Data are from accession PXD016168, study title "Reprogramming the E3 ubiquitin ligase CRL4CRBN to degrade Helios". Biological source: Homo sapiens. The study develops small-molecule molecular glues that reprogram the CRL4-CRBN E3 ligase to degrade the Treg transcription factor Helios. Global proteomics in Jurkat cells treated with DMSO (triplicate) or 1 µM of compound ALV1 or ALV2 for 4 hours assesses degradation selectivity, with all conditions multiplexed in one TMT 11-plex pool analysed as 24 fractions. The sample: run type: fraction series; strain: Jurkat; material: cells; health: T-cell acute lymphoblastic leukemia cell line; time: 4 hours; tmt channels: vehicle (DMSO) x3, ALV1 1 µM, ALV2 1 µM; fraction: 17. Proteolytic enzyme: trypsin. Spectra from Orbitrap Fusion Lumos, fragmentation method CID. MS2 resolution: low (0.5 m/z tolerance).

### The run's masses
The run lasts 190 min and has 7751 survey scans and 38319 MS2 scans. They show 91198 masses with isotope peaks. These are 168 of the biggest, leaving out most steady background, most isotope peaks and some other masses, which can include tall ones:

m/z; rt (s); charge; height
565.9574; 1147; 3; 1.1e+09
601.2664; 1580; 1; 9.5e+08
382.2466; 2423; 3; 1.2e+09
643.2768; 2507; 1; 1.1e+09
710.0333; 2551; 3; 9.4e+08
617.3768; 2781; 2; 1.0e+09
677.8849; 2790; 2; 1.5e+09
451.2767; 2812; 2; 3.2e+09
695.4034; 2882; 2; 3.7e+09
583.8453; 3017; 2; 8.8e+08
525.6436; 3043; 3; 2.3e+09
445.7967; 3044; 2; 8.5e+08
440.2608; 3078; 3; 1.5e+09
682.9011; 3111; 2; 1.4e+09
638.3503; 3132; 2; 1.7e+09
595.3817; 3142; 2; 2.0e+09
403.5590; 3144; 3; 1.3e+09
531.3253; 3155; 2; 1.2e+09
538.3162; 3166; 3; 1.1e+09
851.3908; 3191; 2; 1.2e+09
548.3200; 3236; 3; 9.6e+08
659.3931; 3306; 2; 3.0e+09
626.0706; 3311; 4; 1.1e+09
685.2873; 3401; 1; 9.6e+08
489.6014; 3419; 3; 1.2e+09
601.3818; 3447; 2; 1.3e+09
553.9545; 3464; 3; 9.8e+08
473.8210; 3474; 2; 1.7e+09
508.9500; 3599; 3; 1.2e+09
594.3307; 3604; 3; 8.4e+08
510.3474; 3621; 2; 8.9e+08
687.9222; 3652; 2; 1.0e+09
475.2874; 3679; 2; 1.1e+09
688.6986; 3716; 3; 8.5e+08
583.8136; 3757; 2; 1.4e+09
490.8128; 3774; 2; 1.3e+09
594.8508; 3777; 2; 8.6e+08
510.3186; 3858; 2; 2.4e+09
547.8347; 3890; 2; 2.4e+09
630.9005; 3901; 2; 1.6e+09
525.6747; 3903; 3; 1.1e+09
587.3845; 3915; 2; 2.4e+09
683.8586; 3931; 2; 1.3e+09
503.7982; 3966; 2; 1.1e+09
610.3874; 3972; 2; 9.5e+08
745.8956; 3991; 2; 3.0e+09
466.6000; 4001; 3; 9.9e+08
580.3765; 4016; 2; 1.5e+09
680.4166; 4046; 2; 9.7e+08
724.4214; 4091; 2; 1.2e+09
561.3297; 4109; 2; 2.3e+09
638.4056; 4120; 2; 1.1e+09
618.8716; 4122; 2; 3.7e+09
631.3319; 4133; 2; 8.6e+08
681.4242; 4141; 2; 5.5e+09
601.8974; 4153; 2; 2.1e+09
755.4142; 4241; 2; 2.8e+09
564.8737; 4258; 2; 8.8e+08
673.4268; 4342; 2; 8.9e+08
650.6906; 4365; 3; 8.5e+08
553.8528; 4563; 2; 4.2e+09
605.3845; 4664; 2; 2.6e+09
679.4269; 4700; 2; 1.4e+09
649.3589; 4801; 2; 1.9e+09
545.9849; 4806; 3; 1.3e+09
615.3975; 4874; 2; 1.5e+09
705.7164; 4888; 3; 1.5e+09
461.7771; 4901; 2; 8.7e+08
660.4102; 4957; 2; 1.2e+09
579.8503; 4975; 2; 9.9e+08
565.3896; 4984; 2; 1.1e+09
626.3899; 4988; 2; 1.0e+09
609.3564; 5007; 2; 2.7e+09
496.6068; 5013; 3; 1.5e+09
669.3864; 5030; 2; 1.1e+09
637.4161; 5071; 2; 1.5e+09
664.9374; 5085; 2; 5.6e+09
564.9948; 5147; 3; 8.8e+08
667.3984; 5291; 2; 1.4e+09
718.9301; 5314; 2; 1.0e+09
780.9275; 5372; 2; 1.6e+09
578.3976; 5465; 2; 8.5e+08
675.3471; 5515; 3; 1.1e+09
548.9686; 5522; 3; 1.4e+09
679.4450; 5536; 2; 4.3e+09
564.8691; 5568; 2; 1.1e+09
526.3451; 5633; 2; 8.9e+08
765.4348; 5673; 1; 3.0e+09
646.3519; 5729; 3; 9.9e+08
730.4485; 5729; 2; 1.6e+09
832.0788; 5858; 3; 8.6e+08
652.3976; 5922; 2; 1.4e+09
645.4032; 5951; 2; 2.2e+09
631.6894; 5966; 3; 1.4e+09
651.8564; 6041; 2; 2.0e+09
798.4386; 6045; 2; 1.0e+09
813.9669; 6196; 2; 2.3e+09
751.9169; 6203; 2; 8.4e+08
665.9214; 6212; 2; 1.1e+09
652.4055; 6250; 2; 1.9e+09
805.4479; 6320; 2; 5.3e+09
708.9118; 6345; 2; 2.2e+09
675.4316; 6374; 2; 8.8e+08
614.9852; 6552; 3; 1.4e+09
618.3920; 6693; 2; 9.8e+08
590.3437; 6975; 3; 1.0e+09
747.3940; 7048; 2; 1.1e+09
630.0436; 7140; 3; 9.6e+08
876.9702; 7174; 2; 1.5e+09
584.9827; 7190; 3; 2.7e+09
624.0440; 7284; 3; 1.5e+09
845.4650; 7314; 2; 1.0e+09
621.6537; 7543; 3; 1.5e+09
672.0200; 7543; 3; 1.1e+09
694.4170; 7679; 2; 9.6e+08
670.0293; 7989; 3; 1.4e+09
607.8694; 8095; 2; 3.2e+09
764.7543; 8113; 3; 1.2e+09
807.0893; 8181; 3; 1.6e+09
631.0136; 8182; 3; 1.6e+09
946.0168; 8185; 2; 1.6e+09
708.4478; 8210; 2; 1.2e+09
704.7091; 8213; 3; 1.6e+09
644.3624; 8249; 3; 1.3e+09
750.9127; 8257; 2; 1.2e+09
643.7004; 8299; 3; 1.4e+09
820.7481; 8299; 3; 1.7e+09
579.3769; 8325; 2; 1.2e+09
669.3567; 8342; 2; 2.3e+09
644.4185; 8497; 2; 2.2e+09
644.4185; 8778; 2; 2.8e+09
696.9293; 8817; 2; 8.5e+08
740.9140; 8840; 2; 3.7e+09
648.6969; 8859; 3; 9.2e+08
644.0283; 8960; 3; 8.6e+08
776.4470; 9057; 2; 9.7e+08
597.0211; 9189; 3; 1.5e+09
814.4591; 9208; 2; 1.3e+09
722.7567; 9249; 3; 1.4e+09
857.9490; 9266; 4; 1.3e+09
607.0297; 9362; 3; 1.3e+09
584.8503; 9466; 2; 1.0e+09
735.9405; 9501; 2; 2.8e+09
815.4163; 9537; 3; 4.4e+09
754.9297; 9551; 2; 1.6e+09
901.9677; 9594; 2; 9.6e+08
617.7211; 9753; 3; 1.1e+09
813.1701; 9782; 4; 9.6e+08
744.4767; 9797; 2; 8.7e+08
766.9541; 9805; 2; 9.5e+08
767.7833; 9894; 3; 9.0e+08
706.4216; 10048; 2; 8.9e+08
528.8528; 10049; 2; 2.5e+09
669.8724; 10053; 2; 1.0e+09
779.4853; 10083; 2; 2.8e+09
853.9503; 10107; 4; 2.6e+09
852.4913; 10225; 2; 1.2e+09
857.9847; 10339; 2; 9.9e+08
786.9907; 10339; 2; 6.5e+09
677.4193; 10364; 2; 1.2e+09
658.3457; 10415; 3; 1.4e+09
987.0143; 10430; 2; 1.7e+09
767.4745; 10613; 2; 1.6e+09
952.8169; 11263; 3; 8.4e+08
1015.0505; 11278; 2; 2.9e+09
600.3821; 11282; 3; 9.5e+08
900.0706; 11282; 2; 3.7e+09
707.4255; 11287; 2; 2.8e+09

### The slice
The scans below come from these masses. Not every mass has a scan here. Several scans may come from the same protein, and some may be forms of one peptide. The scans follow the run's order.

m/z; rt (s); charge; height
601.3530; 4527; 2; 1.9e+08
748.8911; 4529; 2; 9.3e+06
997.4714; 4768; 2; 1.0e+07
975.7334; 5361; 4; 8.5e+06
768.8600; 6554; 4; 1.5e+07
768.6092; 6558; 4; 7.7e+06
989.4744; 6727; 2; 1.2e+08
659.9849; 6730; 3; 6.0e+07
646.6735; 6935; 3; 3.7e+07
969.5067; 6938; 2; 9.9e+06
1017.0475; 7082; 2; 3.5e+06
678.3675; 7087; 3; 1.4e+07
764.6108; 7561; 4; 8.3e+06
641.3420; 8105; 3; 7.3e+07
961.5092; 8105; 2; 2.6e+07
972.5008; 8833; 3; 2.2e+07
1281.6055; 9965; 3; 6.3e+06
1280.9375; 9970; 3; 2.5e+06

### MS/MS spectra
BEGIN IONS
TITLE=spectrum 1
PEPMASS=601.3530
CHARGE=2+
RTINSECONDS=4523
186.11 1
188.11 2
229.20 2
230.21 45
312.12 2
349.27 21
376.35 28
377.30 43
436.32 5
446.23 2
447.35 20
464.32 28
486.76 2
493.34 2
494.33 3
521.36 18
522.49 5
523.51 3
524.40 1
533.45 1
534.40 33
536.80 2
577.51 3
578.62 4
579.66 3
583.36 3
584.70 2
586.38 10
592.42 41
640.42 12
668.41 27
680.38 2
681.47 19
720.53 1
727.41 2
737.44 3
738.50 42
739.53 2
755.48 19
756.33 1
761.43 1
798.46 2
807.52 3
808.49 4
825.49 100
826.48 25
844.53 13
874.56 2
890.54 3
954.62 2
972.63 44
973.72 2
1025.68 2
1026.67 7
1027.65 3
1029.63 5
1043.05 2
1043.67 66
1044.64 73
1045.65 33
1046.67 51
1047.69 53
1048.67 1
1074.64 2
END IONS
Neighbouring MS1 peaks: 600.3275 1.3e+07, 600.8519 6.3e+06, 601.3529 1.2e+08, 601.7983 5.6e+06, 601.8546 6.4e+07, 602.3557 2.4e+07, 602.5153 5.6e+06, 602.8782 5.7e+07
Suggested sequence: (tmt)-FSGFSAK(tmt)
Match probability: 0.99
Protein: DNA ligase 3 (LIG3, P49916)
Ions assigned: y1 (376.35), y2 (447.35), y3 (534.40), y4 (681.47), y5 (738.50), y6 (825.49), b1 (377.30), b2 (464.32), b3 (521.36), b4 (668.41), b5 (755.48), y6-H2O (807.52), b5-H2O (737.44), a1 (349.27), a2 (436.32), a3 (493.34), a4 (640.42), a5 (727.41), parent-H2O(2+) (592.42), b3 13C (522.49), y5 13C (739.53), b5 13C (756.33)

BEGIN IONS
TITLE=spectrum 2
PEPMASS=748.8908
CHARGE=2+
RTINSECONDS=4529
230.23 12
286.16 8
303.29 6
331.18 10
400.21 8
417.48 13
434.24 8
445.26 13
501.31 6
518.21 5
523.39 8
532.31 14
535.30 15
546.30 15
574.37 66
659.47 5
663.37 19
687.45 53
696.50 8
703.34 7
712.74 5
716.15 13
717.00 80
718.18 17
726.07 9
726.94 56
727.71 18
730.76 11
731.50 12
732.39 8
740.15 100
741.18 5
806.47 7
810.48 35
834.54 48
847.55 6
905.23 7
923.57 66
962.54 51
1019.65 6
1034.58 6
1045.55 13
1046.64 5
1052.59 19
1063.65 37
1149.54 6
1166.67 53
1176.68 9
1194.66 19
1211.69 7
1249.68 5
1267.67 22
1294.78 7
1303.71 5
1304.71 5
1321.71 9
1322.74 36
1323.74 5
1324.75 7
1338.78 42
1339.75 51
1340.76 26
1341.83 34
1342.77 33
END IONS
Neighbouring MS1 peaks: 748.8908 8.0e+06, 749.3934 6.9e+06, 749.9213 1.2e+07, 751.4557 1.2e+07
Suggested sequence: (tmt)-TNELFQTMQR
Match probability: 0.99
Protein: Coiled-coil domain-containing protein 66 (CCDC66, A2RUB6)
Ions assigned: y3 (434.24), y4 (535.30), y5 (663.37), y6 (810.48), y7 (923.57), y8 (1052.59), y9 (1166.67), b1 (331.18), b2 (445.26), b3 (574.37), b4 (687.45), b5 (834.54), b6 (962.54), b7 (1063.65), b8 (1194.66), b9 (1322.74), y2-NH3 (286.16), y8-H2O (1034.58), y9-NH3 (1149.54), b7-H2O (1045.55), b8-H2O (1176.68), a3 (546.30), a4 (659.47), a5 (806.47), a9 (1294.78), parent-H2O(2+) (740.15), b9 13C (1323.74)

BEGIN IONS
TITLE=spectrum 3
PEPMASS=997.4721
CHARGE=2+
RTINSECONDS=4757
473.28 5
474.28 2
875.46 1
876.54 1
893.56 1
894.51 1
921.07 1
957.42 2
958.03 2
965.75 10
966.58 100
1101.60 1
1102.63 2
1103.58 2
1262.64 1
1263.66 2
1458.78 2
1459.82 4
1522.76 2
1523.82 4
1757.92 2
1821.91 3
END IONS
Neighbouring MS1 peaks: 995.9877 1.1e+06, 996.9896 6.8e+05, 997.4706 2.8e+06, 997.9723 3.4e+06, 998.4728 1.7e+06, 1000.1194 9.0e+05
Suggested sequence: (tmt)-AGDM(ox)IC(cam)PEC(cam)GLVVGDR
Match probability: 0.60
Protein: Transcription initiation factor IIB (GTF2B, Q00403), if the peptide is right
Ions assigned: b3 (473.28), b3 13C (474.28)

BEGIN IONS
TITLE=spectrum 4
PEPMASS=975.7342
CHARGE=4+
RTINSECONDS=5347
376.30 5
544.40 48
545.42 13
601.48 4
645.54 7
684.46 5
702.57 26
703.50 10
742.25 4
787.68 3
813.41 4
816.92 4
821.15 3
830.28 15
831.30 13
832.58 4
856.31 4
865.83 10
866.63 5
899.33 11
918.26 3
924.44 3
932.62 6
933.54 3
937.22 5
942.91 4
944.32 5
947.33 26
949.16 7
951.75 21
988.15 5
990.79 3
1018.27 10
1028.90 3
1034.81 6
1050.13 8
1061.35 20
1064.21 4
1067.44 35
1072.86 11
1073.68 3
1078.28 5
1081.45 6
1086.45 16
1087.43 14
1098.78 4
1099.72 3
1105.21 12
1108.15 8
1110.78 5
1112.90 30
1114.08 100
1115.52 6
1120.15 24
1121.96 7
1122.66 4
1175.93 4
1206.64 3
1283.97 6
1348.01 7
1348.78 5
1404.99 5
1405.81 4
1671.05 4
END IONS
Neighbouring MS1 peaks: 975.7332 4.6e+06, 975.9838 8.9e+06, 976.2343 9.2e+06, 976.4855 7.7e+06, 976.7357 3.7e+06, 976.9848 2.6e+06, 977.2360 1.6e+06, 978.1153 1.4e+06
Suggested sequence: (tmt)-K(tmt)SS(ph)FNVSDVARPEAAGSPPEEGGC(cam)TEGTPAK(tmt)
Match probability: 0.30
Runners-up: (tmt)-K(tmt)S(ph)SFNVSDVARPEAAGSPPEEGGC(cam)TEGTPAK(tmt), probability 0.30; (tmt)-K(tmt)SSFNVS(ph)DVARPEAAGSPPEEGGC(cam)TEGTPAK(tmt), probability 0.20; (tmt)-K(tmt)SSFNVSDVARPEAAGS(ph)PPEEGGC(cam)TEGTPAK(tmt), probability 0.15
Protein: Rho GTPase-activating protein 45 (ARHGAP45, Q92619)
Ions assigned for the first candidate: y1 (376.30), y3 (544.40), y4 (645.54), y7 (932.62), y10 (1206.64), y14(2+) (830.28), y20(2+) (1086.45), y30(3+) (1105.21), b6(2+) (601.48), b16(2+) (1078.28), y5-H2O (684.46), b17-H2O(2+) (1112.90), y5 or b8(2+) (702.57), b17-H3PO4(2+) or y30-H3PO4(3+) (1072.86), y3 13C (545.42), y7 13C (933.54)

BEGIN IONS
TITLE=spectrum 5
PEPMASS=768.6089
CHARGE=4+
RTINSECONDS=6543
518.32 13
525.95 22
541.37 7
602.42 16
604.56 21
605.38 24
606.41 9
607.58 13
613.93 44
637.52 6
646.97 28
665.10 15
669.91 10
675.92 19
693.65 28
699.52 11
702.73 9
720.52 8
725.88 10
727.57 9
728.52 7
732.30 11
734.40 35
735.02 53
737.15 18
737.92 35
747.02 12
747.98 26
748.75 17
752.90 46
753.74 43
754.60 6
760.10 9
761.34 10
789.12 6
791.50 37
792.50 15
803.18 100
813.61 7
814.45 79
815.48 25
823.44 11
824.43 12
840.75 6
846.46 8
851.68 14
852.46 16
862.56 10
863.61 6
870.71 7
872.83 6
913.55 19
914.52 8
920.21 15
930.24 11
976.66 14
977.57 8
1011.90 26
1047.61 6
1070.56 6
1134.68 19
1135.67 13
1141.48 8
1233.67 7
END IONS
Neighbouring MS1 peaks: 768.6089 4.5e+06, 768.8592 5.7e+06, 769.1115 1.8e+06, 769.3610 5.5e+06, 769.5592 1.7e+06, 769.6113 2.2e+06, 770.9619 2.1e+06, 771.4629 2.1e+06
Suggested sequence: (tmt)-DQEPDVHYDFEPHVSANAWSPVM(ox)R
Match probability: 0.99
Protein: Rho GTPase-activating protein 45 (ARHGAP45, Q92619)
Ions assigned: y4 (518.32), y5 (605.38), y6 (791.50), y7 (862.56), y8 (976.66), y9 (1047.61), y10 (1134.68), y11 (1233.67), y13(2+) (734.40), y15(2+) (872.83), y16(2+) (930.24), y17(2+) (1011.90), b3 (602.42), b5 (814.45), b6 (913.55), b7(2+) (525.95), b8(2+) (607.58), b9(2+) (665.10), b11(2+) (803.18), b12(2+) (851.68), b13(2+) (920.21), b13(3+) (613.93), y5 13C (606.41), y6 13C (792.50), b5 13C (815.48), b6 13C (914.52), y8 13C (977.57), y10 13C (1135.67)

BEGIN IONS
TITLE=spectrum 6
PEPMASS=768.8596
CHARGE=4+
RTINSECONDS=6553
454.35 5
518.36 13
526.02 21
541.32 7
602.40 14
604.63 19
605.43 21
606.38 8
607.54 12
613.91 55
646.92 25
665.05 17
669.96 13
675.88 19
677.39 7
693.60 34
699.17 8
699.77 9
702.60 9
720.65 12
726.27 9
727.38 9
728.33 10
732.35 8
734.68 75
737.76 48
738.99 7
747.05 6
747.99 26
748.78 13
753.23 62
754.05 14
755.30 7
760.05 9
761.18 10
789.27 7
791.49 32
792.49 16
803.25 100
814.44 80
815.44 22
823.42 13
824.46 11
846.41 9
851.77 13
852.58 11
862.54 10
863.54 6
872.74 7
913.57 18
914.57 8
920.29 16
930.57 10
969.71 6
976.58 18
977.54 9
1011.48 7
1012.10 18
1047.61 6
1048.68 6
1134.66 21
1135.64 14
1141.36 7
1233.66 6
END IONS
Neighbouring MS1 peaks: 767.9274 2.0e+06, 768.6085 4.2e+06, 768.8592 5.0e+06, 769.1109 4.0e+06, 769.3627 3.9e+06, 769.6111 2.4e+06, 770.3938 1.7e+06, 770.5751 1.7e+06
Suggested sequence: (tmt)-DQEPDVHYDFEPHVSANAWSPVM(ox)R as its M+1 isotope
Match probability: 0.98
Protein: Rho GTPase-activating protein 45 (ARHGAP45, Q92619)
Ions assigned: y4 (518.36), y5 (605.43), y6 (791.49), y7 (862.54), y8 (976.58), y9 (1047.61), y10 (1134.66), y11 (1233.66), y13(2+) (734.68), y15(2+) (872.74), y17(2+) (1011.48), b3 (602.40), b5 (814.44), b6 (913.57), b7(2+) (526.02), b8(2+) (607.54), b9(2+) (665.05), b11(2+) (803.25), b12(2+) (851.77), b13(2+) (920.29), b13(3+) (613.91), b14(2+) (969.71), b17(3+) (737.76), b18(2+) (1141.36), y5 13C (606.38), y6 13C (792.49), b5 13C (815.44), b6 13C (914.57), y8 13C (977.54), y10 13C (1135.64)

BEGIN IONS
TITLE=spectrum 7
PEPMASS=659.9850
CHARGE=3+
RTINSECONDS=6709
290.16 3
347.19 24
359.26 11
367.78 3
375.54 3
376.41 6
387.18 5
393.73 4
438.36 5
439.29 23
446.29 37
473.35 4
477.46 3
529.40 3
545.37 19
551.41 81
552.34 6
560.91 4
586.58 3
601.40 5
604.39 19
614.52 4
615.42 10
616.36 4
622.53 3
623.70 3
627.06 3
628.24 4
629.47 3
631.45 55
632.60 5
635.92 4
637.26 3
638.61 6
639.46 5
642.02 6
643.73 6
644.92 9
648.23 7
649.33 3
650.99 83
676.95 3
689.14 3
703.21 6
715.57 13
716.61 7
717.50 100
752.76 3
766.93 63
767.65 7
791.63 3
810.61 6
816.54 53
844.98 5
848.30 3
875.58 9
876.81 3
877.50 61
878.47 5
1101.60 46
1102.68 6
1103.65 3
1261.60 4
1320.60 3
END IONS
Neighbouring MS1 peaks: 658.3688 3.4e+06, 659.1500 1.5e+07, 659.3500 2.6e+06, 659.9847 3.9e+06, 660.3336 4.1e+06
Suggested sequence: (tmt)-AGDMIC(cam)PEC(cam)GLVVGDR
Match probability: 0.99
Protein: Transcription initiation factor IIB (GTF2B, Q00403)
Ions assigned: y2 (290.16), y3 (347.19), y4 (446.29), y5 (545.37), y7 (715.57), y8 (875.58), y8(2+) (438.36), y10 (1101.60), y10(2+) (551.41), y11 (1261.60), y11(2+) (631.45), b3 (473.35), b4 (604.39), b5(2+) (359.26), b6 (877.50), b6(2+) (439.29), b10 (1320.60), b12(2+) (766.93), b13(2+) (816.54), b14(2+) (844.98), b5 or b11(2+) (717.50), y7 13C (716.61), b6 13C (878.47), y10 13C (1102.68)

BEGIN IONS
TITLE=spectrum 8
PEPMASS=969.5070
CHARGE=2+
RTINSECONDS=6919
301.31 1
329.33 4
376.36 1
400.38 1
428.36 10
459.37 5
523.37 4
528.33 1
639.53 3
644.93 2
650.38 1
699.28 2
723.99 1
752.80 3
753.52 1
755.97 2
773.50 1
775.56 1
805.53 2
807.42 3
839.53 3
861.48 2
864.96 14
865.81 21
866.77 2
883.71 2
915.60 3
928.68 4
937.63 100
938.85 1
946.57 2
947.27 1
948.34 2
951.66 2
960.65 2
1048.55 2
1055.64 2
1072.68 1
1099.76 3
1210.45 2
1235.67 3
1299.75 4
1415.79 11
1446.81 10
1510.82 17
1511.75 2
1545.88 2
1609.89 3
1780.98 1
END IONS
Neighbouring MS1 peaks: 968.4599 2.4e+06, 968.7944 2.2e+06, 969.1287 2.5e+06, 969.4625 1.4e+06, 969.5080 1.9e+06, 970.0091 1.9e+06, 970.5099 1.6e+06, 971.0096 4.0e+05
Suggested sequence: (tmt)-VVPNPFSESGGDM(ox)K(tmt)
Match probability: 0.99
Protein: DNA ligase 3 (LIG3, P49916)
Ions assigned: y1 (376.36), y2 (523.37), y6 (839.53), y10 (1299.75), y12 (1510.82), y13 (1609.89), y13(2+) (805.53), b1 (329.33), b2 (428.36), b4 (639.53), b8 (1099.76), b12 (1415.79), y7-NH3 (951.66), b6-H2O (865.81), a1 (301.31), a2 (400.38), b6-H2O 13C (866.77), y12 13C (1511.75)

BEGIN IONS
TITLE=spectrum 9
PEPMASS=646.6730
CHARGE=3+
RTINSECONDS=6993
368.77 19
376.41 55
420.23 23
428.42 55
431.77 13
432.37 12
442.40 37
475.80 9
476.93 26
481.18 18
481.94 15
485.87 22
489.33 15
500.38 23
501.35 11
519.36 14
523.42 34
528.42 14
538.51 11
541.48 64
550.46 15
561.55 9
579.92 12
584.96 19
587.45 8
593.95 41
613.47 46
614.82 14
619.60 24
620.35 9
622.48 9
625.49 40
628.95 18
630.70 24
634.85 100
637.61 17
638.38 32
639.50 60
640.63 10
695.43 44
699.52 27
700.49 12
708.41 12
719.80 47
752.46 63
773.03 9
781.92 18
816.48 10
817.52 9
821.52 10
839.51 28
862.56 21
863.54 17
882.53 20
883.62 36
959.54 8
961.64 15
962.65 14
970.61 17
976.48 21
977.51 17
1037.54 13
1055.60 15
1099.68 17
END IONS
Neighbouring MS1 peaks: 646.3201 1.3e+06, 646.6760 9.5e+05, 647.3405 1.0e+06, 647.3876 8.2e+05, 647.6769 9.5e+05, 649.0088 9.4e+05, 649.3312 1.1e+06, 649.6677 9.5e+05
The same neutral mass as scan 8, at another charge. Recurring here: scan 8's b2, b4, b8, y1, y2 and y6.
Suggested sequence: (tmt)-VVPNPFSESGGDM(ox)K(tmt)
Match probability: 0.99
Protein: DNA ligase 3 (LIG3, P49916)
Ions assigned: y1 (376.41), y2 (523.42), y3 (638.38), y4 (695.43), y5 (752.46), y6 (839.51), y8 (1055.60), y8(2+) (528.42), b2 (428.42), b4 (639.50), b6 (883.62), b7 (970.61), b7(2+) (485.87), b8 (1099.68), b8(2+) (550.46), b9(2+) (593.95), b12(2+) (708.41), b13(2+) (781.92), y6-H2O (821.52), b8-H2O(2+) (541.48), b10-H2O(2+) (613.47), b4-NH3 or b10(2+) (622.48), b4 13C (640.63)

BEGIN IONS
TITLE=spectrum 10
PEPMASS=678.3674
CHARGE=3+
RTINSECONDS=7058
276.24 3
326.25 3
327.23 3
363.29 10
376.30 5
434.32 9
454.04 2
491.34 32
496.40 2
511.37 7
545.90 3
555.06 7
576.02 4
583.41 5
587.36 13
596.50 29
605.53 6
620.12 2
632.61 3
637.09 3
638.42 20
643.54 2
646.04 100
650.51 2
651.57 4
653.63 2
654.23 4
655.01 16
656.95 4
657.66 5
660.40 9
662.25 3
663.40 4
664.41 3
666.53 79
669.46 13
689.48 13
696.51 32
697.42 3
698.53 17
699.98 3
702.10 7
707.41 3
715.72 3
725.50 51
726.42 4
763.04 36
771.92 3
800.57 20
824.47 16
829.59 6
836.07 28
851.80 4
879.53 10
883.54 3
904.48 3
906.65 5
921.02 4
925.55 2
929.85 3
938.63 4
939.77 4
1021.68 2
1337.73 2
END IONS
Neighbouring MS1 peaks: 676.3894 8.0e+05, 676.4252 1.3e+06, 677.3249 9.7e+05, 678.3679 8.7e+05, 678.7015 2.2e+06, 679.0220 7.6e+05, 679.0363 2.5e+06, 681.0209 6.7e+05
Suggested sequence: (tmt)-PQQIPIDSTVSFGASTR
Match probability: 0.99
Protein: Nuclear inhibitor of protein phosphatase 1 (PPP1R8, Q12972)
Ions assigned: y2 (276.24), y3 (363.29), y4 (434.32), y5 (491.34), y6 (638.42), y7 (725.50), y8 (824.47), y9 (925.55), y13 (1337.73), y13(2+) (669.46), b3 (583.41), b4 (696.51), b6 (906.65), b7 (1021.68), b8(2+) (555.06), b9(2+) (605.53), b10(2+) (655.01), b11(2+) (698.53), b13(2+) (800.57), b14(2+) (836.07), b15(2+) (879.53), y7-H2O (707.41), y13-H2O(2+) (660.40), b8-H2O(2+) (545.90), b9-H2O(2+) (596.50), b10-H2O(2+) (646.04), b11-H2O(2+) (689.48), b12-H2O(2+) (763.04), b16-H2O(2+) (921.02), b4 13C (697.42), y7 13C (726.42)

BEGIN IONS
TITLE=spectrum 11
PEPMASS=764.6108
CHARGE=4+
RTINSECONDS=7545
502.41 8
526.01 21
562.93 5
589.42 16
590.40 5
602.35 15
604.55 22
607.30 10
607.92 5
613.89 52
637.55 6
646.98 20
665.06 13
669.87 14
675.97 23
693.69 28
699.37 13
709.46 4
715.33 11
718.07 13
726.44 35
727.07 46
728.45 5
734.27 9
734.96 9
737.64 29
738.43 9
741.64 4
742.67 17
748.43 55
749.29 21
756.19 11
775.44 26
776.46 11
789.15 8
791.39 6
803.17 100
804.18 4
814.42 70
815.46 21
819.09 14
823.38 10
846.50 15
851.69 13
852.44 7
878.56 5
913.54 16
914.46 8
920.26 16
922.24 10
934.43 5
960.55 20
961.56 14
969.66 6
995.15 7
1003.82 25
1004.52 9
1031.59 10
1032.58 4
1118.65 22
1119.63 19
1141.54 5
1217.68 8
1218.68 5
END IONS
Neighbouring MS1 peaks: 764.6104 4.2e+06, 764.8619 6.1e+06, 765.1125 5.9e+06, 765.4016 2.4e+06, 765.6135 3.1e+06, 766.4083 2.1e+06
Against scan 5, this peptide measures about 15.99 Da lighter. Recurring here: scan 5's b5, b6, b7(2+), b9(2+), b11(2+), b12(2+), b13(2+) and b13(3+). Moved by the same mass: that scan's y4 to 502.41, y5 to 589.42, y6 to 775.44, y7 to 846.50, y8 to 960.55.
Suggested sequence: (tmt)-DQEPDVHYDFEPHVSANAWSPVMR
Match probability: 0.99
Protein: Rho GTPase-activating protein 45 (ARHGAP45, Q92619)
Ions assigned: y4 (502.41), y5 (589.42), y6 (775.44), y7 (846.50), y8 (960.55), y9 (1031.59), y10 (1118.65), y11 (1217.68), y13(2+) (726.44), y16(2+) (922.24), y17(2+) (1003.82), y19(3+) (748.43), y21(3+) (819.09), b3 (602.35), b4 (699.37), b5 (814.42), b6 (913.54), b7(2+) (526.01), b9(2+) (665.06), b11(2+) (803.17), b12(2+) (851.69), b13(2+) (920.26), b13(3+) (613.89), b14(2+) (969.66), y5 13C (590.40), y6 13C (776.46), b5 13C (815.46), b6 13C (914.46), y8 13C (961.56), y10 13C (1119.63)

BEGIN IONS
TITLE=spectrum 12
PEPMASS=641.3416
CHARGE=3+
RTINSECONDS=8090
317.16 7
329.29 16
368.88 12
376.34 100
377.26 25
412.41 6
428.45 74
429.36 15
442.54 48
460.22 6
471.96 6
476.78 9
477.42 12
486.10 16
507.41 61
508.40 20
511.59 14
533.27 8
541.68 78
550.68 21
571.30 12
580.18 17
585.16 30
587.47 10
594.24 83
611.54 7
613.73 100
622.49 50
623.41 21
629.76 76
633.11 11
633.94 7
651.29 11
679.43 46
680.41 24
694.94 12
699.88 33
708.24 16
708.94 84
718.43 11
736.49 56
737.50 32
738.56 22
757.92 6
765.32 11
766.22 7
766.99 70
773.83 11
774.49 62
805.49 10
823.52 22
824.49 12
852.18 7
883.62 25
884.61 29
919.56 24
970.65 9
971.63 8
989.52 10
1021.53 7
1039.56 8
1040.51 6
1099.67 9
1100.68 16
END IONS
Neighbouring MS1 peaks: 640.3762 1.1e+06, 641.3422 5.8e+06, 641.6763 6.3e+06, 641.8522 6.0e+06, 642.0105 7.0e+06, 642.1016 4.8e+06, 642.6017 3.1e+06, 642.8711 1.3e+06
Against scan 9, the neutral mass is about 15.99 Da lighter. Shared peaks include scan 9's b2, b6, b7, b7(2+), b8, b8(2+) and y1. Shifted by that mass, divided by the ion's charge: scan 9's b13(2+) to 773.83, y2 to 507.41, y4 to 679.43, y5 to 736.49, y6 to 823.52.
Suggested sequence: (tmt)-VVPNPFSESGGDMK(tmt)
Match probability: 0.99
Protein: DNA ligase 3 (LIG3, P49916)
Ions assigned: y1 (376.34), y2 (507.41), y4 (679.43), y5 (736.49), y6 (823.52), y6(2+) (412.41), y7(2+) (476.78), y8 (1039.56), b1 (329.29), b2 (428.45), b6 (883.62), b7 (970.65), b7(2+) (486.10), b8 (1099.67), b8(2+) (550.68), b13(2+) (773.83), y6-H2O (805.49), y8-H2O (1021.53), b8-H2O(2+) (541.68), a4 (611.54), y5(2+) or b5(2+) (368.88), b9(2+) or y9(2+) (594.24), y3 or b10(2+) (622.49), y5-H2O or b5-H2O (718.43), y1 13C (377.26), b2 13C (429.36), y2 13C (508.40), y4 13C (680.41), y5 13C (737.50), y6 13C (824.49), y8 13C (1040.51)

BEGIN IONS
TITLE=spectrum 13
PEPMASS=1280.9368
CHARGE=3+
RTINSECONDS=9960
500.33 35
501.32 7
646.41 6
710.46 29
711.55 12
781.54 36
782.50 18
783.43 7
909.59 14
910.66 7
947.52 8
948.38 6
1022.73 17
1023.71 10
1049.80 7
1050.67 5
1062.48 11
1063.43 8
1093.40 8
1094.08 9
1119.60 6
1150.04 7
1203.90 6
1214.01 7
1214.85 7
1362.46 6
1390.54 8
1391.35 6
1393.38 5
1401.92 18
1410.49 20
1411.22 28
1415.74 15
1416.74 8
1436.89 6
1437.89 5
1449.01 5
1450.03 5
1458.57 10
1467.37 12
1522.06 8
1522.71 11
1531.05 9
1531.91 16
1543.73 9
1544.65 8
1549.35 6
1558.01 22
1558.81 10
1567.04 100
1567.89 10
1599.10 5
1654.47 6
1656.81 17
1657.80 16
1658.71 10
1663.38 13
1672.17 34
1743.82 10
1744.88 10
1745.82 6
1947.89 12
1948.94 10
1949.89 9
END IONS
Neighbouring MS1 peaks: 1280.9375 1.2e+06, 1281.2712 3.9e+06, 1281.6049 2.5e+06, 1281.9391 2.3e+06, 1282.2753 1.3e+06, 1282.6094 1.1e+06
Suggested sequence: (tmt)-EDGDGDEDGPAQQLSGFNTNQSNNVLQAPLPPMR
Match probability: 0.90
Protein: Rho GTPase-activating protein 45 (ARHGAP45, Q92619)
Ions assigned: y4 (500.33), y6 (710.46), y7 (781.54), y8 (909.59), y9 (1022.73), y13 (1436.89), y19(2+) (1049.80), y20(2+) (1093.40), y22(2+) (1214.01), y26(2+) (1390.54), b4 (646.41), b8 (1062.48), b9 (1119.60), b12 (1415.74), b13 (1543.73), b14 (1656.81), b15 (1743.82), b17 (1947.89), b25(2+) (1410.49), b27(2+) (1531.05), y4 13C (501.32), y6 13C (711.55), y7 13C (782.50), y8 13C (910.66), y9 13C (1023.71), b8 13C (1063.43), b12 13C (1416.74), y13 13C (1437.89), b13 13C (1544.65), b14 13C (1657.80), b15 13C (1744.88), b17 13C (1948.94)

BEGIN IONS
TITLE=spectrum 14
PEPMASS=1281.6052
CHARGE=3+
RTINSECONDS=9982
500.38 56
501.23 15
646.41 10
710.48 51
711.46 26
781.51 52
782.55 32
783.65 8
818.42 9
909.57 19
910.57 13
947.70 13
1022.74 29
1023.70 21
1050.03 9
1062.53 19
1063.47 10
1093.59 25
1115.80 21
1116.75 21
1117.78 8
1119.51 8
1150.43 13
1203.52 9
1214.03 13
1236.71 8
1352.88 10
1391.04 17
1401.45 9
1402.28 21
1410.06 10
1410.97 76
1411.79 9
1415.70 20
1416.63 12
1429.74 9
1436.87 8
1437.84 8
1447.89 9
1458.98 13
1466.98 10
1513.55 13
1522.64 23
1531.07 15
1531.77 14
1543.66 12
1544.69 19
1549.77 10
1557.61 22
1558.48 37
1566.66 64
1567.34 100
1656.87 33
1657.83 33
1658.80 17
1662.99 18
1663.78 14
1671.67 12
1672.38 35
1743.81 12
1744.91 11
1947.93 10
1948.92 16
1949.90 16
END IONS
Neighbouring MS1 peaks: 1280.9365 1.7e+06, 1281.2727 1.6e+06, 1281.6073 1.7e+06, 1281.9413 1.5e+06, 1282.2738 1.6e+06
Suggested sequence: (tmt)-EDGDGDEDGPAQQLSGFNTN(deam)QSNNVLQAPLPPMR as its M+1 isotope
Match probability: 0.25
Runners-up: (tmt)-EDGDGDEDGPAQQLSGFN(deam)TNQSNNVLQAPLPPMR as its M+1 isotope, probability 0.20; (tmt)-EDGDGDEDGPAQQLSGFNTNQSNN(deam)VLQAPLPPMR as its M+1 isotope, probability 0.20; (tmt)-EDGDGDEDGPAQQLSGFNTNQ(deam)SNNVLQAPLPPMR as its M+1 isotope, probability 0.10
Protein: Rho GTPase-activating protein 45 (ARHGAP45, Q92619), if the peptide is right
Ions assigned for the first candidate: y4 (500.38), y6 (710.48), y7 (781.51), y8 (909.57), y9 (1022.74), y13 (1436.87), y19(2+) (1050.03), y20(2+) (1093.59), y21(2+) (1150.43), y22(2+) (1214.03), y26(2+) (1391.04), b4 (646.41), b6 (818.42), b8 (1062.53), b9 (1119.51), b12 (1415.70), b13 (1543.66), b14 (1656.87), b15 (1743.81), b17 (1947.93), b21(2+) (1203.52), b25(2+) (1410.97), b28(2+) (1566.66), b30-H2O(2+) or y15-NH3 (1662.99), y4 13C (501.23), y6 13C (711.46), y7 13C (782.55), y8 13C (910.57), y9 13C (1023.70), b8 13C (1063.47), b12 13C (1416.63), y13 13C (1437.84), b14 13C (1657.83), b15 13C (1744.91)

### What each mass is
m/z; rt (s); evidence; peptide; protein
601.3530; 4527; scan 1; (tmt)-FSGFSAK(tmt); LIG3
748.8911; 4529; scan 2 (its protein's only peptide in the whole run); (tmt)-TNELFQTMQR; CCDC66 (rests on one peptide)
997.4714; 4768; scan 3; (tmt)-AGDM(ox)IC(cam)PEC(cam)GLVVGDR (uncertain); GTF2B, if the peptide is right
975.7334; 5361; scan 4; (tmt)-K(tmt)SS(ph)FNVSDVARPEAAGSPPEEGGC(cam)TEGTPAK(tmt) (site uncertain); ARHGAP45
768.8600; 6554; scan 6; (tmt)-DQEPDVHYDFEPHVSANAWSPVM(ox)R as its M+1 isotope; ARHGAP45
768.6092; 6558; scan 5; (tmt)-DQEPDVHYDFEPHVSANAWSPVM(ox)R; ARHGAP45
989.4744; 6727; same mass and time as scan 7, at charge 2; (tmt)-AGDMIC(cam)PEC(cam)GLVVGDR; GTF2B
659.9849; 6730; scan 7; (tmt)-AGDMIC(cam)PEC(cam)GLVVGDR; GTF2B
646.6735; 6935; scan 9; (tmt)-VVPNPFSESGGDM(ox)K(tmt); LIG3
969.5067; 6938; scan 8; (tmt)-VVPNPFSESGGDM(ox)K(tmt); LIG3
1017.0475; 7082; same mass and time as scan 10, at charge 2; (tmt)-PQQIPIDSTVSFGASTR; PPP1R8
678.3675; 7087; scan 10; (tmt)-PQQIPIDSTVSFGASTR; PPP1R8
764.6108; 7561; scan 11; (tmt)-DQEPDVHYDFEPHVSANAWSPVMR; ARHGAP45
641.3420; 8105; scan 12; (tmt)-VVPNPFSESGGDMK(tmt); LIG3
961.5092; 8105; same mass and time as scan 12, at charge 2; (tmt)-VVPNPFSESGGDMK(tmt); LIG3
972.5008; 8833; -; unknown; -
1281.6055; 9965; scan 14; (tmt)-EDGDGDEDGPAQQLSGFNTN(deam)QSNNVLQAPLPPMR as its M+1 isotope (only a guess); ARHGAP45, if the peptide is right
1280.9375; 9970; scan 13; (tmt)-EDGDGDEDGPAQQLSGFNTNQSNNVLQAPLPPMR; ARHGAP45

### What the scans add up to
- Scans 1, 8, 9 and 12: 2 peptides of DNA ligase 3 (LIG3, P49916). These scans cover residues 122-135 and 226-232 of its 1009 residues.
- Scans 4, 5, 6, 11 and 13: 3 peptides of Rho GTPase-activating protein 45 (ARHGAP45, Q92619). These scans cover residues 550-573, 576-606 and 1084-1117 of its 1136 residues. Scan 14 may belong here too.